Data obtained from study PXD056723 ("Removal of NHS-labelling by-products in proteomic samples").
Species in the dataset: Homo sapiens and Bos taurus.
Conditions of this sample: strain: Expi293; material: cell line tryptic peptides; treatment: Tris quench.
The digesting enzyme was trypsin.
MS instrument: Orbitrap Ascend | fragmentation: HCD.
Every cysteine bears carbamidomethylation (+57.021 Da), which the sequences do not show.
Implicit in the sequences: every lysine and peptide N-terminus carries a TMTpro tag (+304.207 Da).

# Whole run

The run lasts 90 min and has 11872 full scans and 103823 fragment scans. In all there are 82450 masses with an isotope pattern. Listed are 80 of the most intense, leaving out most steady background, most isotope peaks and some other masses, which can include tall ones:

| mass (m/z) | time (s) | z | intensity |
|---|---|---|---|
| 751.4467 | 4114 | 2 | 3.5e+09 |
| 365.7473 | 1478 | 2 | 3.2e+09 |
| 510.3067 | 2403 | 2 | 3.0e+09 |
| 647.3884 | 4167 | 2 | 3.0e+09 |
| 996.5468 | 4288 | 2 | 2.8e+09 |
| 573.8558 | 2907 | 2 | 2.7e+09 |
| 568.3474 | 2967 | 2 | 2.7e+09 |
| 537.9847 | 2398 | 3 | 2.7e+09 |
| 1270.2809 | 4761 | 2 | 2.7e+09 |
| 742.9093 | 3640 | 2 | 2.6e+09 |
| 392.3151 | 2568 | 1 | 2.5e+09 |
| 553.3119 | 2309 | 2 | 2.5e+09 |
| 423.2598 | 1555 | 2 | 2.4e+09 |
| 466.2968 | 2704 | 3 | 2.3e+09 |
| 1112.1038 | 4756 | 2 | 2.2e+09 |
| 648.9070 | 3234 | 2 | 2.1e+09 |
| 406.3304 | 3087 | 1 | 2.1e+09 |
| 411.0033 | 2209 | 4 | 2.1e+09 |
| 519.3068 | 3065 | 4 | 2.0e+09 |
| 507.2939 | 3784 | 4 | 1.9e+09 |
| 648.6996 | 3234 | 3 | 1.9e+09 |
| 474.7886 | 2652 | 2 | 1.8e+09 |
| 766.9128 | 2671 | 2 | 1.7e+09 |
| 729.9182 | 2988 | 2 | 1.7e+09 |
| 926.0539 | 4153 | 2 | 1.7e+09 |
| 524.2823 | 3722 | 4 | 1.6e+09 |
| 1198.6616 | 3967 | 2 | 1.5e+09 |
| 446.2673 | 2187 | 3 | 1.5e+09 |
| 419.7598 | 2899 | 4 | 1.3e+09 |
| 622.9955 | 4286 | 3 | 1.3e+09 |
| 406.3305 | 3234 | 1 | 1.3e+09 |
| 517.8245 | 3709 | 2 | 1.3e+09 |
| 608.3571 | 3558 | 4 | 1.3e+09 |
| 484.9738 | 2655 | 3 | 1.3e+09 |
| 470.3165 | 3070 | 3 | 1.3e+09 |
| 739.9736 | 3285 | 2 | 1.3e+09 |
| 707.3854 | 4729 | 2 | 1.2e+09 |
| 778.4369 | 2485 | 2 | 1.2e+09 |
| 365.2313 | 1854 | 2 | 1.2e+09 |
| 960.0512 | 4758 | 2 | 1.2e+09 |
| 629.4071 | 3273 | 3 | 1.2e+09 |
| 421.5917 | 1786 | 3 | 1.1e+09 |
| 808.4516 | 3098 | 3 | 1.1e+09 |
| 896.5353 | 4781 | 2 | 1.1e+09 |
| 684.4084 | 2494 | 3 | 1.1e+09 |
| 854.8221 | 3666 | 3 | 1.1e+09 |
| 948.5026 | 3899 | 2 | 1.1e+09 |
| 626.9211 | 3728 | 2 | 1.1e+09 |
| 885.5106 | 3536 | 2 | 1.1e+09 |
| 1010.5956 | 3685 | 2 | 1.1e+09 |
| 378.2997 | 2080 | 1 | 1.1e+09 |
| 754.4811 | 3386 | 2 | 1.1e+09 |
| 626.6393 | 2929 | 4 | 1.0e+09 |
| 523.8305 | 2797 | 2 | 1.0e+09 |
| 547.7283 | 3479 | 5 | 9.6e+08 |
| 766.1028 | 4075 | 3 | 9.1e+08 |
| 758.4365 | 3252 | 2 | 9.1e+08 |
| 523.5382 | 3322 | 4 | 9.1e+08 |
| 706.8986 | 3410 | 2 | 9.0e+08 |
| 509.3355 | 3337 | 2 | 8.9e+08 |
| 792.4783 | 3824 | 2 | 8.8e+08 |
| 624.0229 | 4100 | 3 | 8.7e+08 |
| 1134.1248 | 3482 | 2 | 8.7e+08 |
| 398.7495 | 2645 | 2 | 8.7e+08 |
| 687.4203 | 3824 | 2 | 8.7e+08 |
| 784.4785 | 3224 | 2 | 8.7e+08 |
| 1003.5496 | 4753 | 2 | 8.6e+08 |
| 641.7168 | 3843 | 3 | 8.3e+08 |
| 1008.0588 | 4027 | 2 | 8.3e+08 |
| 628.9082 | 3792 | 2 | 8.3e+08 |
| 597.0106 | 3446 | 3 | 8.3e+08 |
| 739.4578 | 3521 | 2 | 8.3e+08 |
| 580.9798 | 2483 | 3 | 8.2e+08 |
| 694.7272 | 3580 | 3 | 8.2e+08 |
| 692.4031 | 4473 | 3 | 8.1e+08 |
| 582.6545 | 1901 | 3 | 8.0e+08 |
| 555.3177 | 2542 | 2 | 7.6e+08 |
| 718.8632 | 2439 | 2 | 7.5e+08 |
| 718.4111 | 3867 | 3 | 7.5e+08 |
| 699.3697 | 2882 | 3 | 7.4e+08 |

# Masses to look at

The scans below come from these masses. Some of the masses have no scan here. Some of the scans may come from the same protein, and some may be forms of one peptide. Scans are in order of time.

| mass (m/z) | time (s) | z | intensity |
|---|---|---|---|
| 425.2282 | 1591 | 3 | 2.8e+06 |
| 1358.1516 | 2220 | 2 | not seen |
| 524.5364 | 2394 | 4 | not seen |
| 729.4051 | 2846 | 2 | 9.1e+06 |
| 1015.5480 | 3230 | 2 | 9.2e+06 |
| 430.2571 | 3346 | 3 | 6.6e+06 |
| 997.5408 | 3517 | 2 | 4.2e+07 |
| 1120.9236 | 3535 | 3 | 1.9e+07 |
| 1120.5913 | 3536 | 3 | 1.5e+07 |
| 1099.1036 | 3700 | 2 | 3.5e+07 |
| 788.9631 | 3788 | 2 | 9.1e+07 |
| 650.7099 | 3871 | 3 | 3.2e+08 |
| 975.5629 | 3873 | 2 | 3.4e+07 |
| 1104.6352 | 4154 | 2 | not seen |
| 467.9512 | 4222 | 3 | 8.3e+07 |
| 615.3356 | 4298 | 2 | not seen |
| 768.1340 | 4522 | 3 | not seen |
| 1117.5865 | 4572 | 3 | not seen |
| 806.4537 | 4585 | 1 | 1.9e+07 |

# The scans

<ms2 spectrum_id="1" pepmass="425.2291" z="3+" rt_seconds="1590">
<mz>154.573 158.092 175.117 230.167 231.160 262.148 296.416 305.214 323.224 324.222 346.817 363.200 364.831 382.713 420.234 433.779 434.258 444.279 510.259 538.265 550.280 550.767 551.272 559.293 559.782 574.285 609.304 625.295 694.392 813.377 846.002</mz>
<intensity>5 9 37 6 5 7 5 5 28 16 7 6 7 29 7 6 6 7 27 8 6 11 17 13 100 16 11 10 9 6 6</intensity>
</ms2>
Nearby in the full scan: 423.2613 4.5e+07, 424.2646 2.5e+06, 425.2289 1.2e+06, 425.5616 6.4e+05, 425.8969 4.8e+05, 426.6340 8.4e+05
Putative IDs: {"RSTDFTSR": "99%"}
Assignments:
175.117: y1
262.148: y2
363.200: y3
510.259: y4
625.295: y5
813.377: y7
231.160: b1 2+
382.713: b4 2+
550.280: b7 2+
158.092: y1-NH3
305.214: intact tag

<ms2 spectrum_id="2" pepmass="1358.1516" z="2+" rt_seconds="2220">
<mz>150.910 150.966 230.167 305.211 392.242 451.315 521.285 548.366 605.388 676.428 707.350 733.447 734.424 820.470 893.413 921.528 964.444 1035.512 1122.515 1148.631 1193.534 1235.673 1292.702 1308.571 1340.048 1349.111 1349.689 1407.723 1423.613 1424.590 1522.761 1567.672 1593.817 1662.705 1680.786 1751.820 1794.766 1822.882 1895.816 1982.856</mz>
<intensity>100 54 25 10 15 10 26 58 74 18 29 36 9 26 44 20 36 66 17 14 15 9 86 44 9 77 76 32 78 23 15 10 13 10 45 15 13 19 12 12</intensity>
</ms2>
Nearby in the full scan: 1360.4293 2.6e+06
Putative IDs: {"SEGEGEAASADDGSLNTSGAGPK": "99%"}
Assignments:
451.315: y1
548.366: y2
605.388: y3
676.428: y4
733.447: y5
820.470: y6
921.528: y7
1148.631: y9
1235.673: y10
1292.702: y11
1407.723: y12
1522.761: y13
1593.817: y14
1822.882: y17
392.242: b1
521.285: b2
707.350: b4
893.413: b6
964.444: b7
1122.515: b9
1193.534: b10
1308.571: b11
1423.613: b12
1567.672: b14
1794.766: b16
1895.816: b17
1982.856: b18
1662.705: b15-H2O
305.211: intact tag

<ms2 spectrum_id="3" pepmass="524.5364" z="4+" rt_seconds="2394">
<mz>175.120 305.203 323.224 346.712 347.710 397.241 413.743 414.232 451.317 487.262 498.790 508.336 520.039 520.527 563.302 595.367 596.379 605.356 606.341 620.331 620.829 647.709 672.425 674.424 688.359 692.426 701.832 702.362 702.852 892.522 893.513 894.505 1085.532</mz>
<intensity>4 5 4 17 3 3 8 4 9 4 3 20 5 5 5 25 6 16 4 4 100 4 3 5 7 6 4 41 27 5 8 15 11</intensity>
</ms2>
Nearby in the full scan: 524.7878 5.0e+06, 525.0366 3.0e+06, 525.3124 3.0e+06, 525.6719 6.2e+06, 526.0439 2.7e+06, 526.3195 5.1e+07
Putative IDs: {"HRLDLGEDYPSGK": "99%"}
Assignments:
451.317: y1
508.336: y2
595.367: y3
692.426: y4
346.712: y4 2+
413.743: b4 2+
498.790: b6 2+
620.829: b8 2+
414.232: b8 3+
702.362: b9 2+
674.424: y4-H2O
520.039: prec-H2O 4+

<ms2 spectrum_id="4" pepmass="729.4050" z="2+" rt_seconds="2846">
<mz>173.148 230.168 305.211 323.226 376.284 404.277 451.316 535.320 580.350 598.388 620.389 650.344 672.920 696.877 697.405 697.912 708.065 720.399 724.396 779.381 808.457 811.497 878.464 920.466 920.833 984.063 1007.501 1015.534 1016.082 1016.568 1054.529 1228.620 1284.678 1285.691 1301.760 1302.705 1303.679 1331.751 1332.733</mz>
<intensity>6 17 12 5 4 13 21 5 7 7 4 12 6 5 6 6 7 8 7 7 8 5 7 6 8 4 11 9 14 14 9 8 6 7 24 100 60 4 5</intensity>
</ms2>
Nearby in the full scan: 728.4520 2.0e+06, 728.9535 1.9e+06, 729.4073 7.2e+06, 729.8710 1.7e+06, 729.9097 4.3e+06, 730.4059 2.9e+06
Putative IDs: {"VMDEVEK": "99%"}
Assignments:
451.316: y1
580.350: y2
808.457: y4
1054.529: y6
404.277: b1
535.320: b2
650.344: b3
779.381: b4
878.464: b5
1007.501: b6
376.284: a1
720.399: prec-H2O 2+
305.211: intact tag

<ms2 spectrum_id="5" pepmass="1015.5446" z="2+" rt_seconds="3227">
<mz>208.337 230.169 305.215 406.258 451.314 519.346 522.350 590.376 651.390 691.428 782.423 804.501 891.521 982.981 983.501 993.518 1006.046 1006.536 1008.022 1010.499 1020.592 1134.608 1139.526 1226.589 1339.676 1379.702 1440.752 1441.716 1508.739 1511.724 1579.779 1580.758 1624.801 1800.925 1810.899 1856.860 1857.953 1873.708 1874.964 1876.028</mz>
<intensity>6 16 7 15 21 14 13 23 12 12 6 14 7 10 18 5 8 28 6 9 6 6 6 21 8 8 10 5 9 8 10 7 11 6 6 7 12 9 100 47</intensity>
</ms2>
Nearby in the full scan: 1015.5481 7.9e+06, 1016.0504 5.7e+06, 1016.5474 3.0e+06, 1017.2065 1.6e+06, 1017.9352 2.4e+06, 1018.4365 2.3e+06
Putative IDs: {"TLATLSENNMEAK": "99%"}
Assignments:
451.314: y1
522.350: y2
651.390: y3
782.423: y4
1010.499: y6
1226.589: y8
1339.676: y9
1511.724: y11
406.258: b1
519.346: b2
590.376: b3
691.428: b4
804.501: b5
891.521: b6
1020.592: b7
1134.608: b8
1379.702: b10
1508.739: b11
1579.779: b12
1006.536: prec-H2O 2+

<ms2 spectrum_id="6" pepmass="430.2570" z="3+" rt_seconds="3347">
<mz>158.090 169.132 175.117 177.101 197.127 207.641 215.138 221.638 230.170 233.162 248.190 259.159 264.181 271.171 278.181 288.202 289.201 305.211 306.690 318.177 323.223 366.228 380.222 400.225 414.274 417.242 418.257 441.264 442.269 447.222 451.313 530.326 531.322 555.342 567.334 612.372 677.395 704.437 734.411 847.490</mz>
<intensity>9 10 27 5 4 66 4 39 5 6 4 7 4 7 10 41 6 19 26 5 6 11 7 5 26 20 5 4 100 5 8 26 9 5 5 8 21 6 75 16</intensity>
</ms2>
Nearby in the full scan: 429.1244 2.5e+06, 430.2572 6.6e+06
Putative IDs: {"HLGFIEIR": "99%"}
Assignments:
175.117: y1
288.202: y2
417.242: y3
530.326: y4
677.395: y5
734.411: y6
847.490: y7
442.269: b1
221.638: b1 2+
278.181: b2 2+
612.372: b3
306.690: b3 2+
380.222: b4 2+
158.090: y1-NH3
271.171: y2-NH3
414.274: a1
318.177: internal LGF
447.222: internal GFIE
305.211: intact tag

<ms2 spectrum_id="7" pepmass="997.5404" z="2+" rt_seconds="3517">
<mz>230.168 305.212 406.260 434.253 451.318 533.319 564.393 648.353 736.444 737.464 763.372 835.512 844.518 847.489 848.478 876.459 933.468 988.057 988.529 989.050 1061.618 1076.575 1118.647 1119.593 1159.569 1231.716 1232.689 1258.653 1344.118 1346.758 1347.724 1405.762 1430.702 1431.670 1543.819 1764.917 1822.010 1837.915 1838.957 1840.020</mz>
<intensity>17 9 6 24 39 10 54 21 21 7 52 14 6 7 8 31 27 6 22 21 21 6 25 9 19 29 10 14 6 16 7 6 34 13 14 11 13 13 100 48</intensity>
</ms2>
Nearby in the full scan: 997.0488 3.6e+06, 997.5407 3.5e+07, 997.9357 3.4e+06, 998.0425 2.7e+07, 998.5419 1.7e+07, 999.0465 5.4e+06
Putative IDs: {"EVDDLGPEVGDIK": "99%"}
Assignments:
451.318: y1
564.393: y2
736.444: y4
835.512: y5
1061.618: y7
1118.647: y8
1231.716: y9
1346.758: y10
434.253: b1
533.319: b2
648.353: b3
763.372: b4
876.459: b5
933.468: b6
1159.569: b8
1258.653: b9
1430.702: b11
1543.819: y12-NH3
406.260: a1
988.529: prec-H2O 2+
989.050: prec-NH3 2+
305.212: intact tag

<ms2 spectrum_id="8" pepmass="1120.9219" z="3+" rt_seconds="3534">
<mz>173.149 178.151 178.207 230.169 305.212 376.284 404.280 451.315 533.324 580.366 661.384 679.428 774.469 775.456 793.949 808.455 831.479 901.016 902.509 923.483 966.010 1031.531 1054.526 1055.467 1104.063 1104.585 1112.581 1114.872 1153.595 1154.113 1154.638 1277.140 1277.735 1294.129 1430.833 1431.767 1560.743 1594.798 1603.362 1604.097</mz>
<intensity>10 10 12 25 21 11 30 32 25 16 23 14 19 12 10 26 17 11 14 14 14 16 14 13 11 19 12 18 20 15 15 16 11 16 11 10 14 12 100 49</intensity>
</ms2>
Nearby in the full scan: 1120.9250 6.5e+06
Putative IDs: {"VEQLGAEGN[+0.9840]VEESQKVMDEVEK": "35%", "VEQLGAEGNVEESQ[+0.9840]KVMDEVEK": "35%", "VEQLGAEGNVEESQKVMDEVEK selected as M+1": "20%"}
Assignments (first sequence):
451.315: y1
580.366: y2
679.428: y3
808.455: y4
923.483: y5
1054.526: y6
1153.595: y7
901.016: y10 2+
1294.129: y18 2+
404.280: b1
533.324: b2
661.384: b3
774.469: b4
831.479: b5
902.509: b6
1560.743: b12
1104.585: b15 2+
1154.113: b16 2+
1277.140: b18 2+
376.284: a1
305.212: intact tag

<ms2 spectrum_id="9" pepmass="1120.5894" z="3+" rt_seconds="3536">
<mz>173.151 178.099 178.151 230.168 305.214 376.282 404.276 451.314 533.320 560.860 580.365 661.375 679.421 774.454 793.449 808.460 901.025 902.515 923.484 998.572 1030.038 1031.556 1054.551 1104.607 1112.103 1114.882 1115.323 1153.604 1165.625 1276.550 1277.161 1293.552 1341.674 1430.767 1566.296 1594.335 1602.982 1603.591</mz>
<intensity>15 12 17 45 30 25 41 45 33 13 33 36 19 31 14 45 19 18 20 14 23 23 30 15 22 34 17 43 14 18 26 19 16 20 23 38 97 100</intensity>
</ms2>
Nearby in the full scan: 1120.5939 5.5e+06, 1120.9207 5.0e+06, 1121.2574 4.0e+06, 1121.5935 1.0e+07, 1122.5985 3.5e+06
Relative to scan 4, this peptide measures about 1901.95 Da heavier. The peaks in common include scan 4's b1, y1 and y4.
Putative IDs: {"VEQLGAEGNVEESQKVMDEVEK": "99%"}
Assignments:
451.314: y1
580.365: y2
679.421: y3
808.460: y4
923.484: y5
1153.604: y7
793.449: y8 2+
1030.038: y12 2+
404.276: b1
533.320: b2
661.375: b3
774.454: b4
902.515: b6
1031.556: b7
1341.674: y19-NH3 2+
376.282: a1

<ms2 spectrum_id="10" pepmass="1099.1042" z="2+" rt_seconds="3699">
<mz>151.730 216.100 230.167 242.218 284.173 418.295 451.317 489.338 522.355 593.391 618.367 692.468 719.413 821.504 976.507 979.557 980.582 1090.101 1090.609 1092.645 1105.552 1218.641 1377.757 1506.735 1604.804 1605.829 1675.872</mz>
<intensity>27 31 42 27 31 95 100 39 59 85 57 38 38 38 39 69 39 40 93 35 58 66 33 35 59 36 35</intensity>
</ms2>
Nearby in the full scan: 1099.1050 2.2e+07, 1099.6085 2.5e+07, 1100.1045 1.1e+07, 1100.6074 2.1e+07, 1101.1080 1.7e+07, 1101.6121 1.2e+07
Putative IDs: {"LAETQEEISAEVAAK": "99%"}
Assignments:
451.317: y1
522.355: y2
593.391: y3
692.468: y4
821.504: y5
979.557: y7
1092.645: y8
418.295: b1
489.338: b2
618.367: b3
719.413: b4
976.507: b6
1105.552: b7
1218.641: b8
1604.804: b12
1675.872: b13
1090.101: prec-H2O 2+
1090.609: prec-NH3 2+

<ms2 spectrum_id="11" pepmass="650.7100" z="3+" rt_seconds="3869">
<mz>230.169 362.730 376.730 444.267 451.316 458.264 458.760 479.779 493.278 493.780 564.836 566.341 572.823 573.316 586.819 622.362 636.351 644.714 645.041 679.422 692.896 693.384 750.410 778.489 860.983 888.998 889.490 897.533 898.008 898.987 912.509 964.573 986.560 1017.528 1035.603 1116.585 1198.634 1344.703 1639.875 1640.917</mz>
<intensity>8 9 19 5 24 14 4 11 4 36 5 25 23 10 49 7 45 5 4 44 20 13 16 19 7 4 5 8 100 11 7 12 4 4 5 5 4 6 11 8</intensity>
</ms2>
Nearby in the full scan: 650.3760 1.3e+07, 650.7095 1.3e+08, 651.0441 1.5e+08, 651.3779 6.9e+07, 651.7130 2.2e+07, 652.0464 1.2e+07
Putative IDs: {"EGFLAIQHALDK": "90%"}
Assignments:
451.316: y1
566.341: y2
679.422: y3
444.267: y5 2+
564.836: y7 2+
636.351: b9 2+
692.896: b10 2+
750.410: b11 2+
644.714: prec-H2O 3+
645.041: prec-NH3 3+

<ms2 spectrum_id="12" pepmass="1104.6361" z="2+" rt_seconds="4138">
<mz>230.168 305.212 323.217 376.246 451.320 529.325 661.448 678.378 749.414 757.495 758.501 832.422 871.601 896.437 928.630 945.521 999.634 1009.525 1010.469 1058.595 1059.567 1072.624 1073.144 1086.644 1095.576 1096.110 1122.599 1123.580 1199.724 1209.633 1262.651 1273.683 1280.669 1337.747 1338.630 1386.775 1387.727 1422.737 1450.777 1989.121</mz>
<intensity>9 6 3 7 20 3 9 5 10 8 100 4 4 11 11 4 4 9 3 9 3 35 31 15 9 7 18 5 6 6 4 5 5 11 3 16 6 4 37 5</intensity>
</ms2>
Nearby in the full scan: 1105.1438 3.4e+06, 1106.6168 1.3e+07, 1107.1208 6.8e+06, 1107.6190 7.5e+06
Putative IDs: {"ASTNAM[+15.9949]LISAGLPPLK": "99%"}
Assignments:
451.320: y1
661.448: y3
758.501: y4
871.601: y5
999.634: y7
376.246: b1
678.378: b4
749.414: b5
896.437: b6
1009.525: b7
1122.599: b8
1209.633: b9
1280.669: b10
1450.777: b12
945.521: b7-CH4SO
1262.651: b10-H2O
1386.775: b12-CH4SO
1096.110: prec-NH3 2+
305.212: intact tag

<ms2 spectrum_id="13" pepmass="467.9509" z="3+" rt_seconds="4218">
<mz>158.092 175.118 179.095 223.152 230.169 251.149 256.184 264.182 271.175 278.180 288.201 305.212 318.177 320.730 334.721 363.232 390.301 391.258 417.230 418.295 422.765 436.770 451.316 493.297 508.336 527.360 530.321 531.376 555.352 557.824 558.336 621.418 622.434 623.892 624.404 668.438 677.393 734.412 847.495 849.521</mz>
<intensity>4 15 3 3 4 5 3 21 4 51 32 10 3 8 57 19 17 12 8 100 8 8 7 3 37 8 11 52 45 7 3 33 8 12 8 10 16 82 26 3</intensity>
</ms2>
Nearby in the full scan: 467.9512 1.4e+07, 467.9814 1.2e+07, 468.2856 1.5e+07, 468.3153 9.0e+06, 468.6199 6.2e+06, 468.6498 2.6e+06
Relative to scan 6, this peptide measures about 113.08 Da heavier. Shared peaks include that scan's y1, y2, y4, y5, y6 and y7. Shifted by that mass, divided by the ion's charge: scan 6's b1 to 555.352 (b2 here), b1 2+ to 278.180 (b2 2+ here), b2 2+ to 334.721 (b3 2+ here), b3 2+ to 363.232 (b4 2+ here), b4 2+ to 436.770 (b5 2+ here).
Putative IDs: {"LHLGFIEIR": "99%"}
Assignments:
175.118: y1
288.201: y2
530.321: y4
677.393: y5
734.412: y6
847.495: y7
418.295: b1
555.352: b2
278.180: b2 2+
668.438: b3
334.721: b3 2+
363.232: b4 2+
436.770: b5 2+
557.824: b7 2+
158.092: y1-NH3
271.175: y2-NH3
390.301: a1
527.360: a2
223.152: internal HL-CO
251.149: internal HL
318.177: internal LGF
305.212: intact tag

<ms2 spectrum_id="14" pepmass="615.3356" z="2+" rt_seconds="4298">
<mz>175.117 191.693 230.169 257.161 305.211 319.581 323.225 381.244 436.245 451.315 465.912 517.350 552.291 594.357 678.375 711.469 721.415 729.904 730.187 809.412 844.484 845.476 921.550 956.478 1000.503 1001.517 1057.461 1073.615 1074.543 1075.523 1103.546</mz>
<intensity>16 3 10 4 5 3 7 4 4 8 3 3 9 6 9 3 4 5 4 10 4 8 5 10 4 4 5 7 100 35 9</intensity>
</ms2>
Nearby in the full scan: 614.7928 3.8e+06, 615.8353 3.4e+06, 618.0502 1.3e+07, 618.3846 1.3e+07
Putative IDs: {"MIEMFVR": "75%", "other": "25%"}
Assignments:
175.117: y1
552.291: y4
678.375: b3
809.412: b4
956.478: b5
257.161: y2-NH3
305.211: intact tag

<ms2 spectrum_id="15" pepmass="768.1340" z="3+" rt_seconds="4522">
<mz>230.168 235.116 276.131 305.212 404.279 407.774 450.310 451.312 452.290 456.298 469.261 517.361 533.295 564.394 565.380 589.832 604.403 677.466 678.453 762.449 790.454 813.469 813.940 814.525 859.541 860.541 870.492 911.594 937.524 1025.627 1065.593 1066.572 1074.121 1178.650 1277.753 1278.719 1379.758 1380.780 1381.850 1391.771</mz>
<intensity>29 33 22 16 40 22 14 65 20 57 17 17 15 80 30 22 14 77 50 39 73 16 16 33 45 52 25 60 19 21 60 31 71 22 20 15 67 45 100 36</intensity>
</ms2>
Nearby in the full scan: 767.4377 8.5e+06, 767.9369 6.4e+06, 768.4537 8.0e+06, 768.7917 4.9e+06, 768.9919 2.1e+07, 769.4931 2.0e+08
Putative IDs: {"VLSGEFQIVNPHLLK": "90%"}
Assignments:
451.312: y1
564.394: y2
814.525: y4
407.774: y4 2+
911.594: y5
456.298: y5 2+
1025.627: y6
404.279: b1
517.361: b2
604.403: b3
790.454: b5
937.524: b6
1065.593: b7
1178.650: b8
1277.753: b9
1391.771: b10
762.449: prec-NH3 3+
235.116: internal PH
276.131: internal FQ
305.212: intact tag

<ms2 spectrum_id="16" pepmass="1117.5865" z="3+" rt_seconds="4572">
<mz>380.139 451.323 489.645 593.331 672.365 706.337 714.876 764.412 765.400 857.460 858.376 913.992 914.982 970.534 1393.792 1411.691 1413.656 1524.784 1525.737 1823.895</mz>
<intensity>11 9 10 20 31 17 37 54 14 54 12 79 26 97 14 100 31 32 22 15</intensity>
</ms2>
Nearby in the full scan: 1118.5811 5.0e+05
Putative IDs: {"EKFGDQDVWILPQAEWQPGETLR": "90%"}
Assignments:
672.365: y6
1411.691: y12
706.337: y12 2+
1524.784: y13
1823.895: y15
593.331: b5 2+
714.876: b7 2+
764.412: b8 2+
857.460: b9 2+
913.992: b10 2+
970.534: b11 2+

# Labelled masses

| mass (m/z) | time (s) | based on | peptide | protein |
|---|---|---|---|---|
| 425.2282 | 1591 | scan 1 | RSTDFTSR | DHX15 |
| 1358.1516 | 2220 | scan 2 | SEGEGEAASADDGSLNTSGAGPK | BABAM1 |
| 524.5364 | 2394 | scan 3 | HRLDLGEDYPSGK | DHX15 |
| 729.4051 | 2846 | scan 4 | VMDEVEK | LUC7L2 |
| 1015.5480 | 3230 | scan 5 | TLATLSENNMEAK | MRPL46 |
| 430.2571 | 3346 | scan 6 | HLGFIEIR | LUC7L2 |
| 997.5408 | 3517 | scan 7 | EVDDLGPEVGDIK | DHX15 |
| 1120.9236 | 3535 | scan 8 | VEQLGAEGN[+0.9840]VEESQKVMDEVEK (modification uncertain) | LUC7L2 |
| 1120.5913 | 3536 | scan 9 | VEQLGAEGNVEESQKVMDEVEK | LUC7L2 |
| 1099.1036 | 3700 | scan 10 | LAETQEEISAEVAAK | LUC7L2 |
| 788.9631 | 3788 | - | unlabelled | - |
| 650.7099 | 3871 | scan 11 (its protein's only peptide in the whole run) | EGFLAIQHALDK | ABCA16 (rests on one peptide) |
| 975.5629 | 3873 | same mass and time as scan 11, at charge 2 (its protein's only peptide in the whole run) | EGFLAIQHALDK | ABCA16 (rests on one peptide) |
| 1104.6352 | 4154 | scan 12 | ASTNAM[+15.9949]LISAGLPPLK | DHX15 |
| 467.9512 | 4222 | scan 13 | LHLGFIEIR | LUC7L2 |
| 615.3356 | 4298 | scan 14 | MIEMFVR (uncertain) | BABAM1, if the peptide is right |
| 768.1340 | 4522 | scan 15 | VLSGEFQIVNPHLLK | RRM1 |
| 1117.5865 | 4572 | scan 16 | EKFGDQDVWILPQAEWQPGETLR | MRPL46 |
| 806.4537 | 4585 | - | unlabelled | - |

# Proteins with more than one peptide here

- Scans 1, 3, 7 and 12: 4 peptides of ATP-dependent RNA helicase DHX15 (DHX15, O43143). These scans cover residues 5-17, 63-78, 372-384 and 676-683 of its 795 residues.
- Scans 4, 6, 8, 9, 10 and 13: 5 peptides of Putative RNA-binding protein Luc7-like 2 (LUC7L2, Q9Y383). These scans cover residues 108-122, 140-161 and 214-222 of its 392 residues.
- Scans 5 and 16: 2 peptides of Large ribosomal subunit protein mL46 (MRPL46, Q9H2W6). These scans cover residues 163-185 and 191-203 of its 279 residues.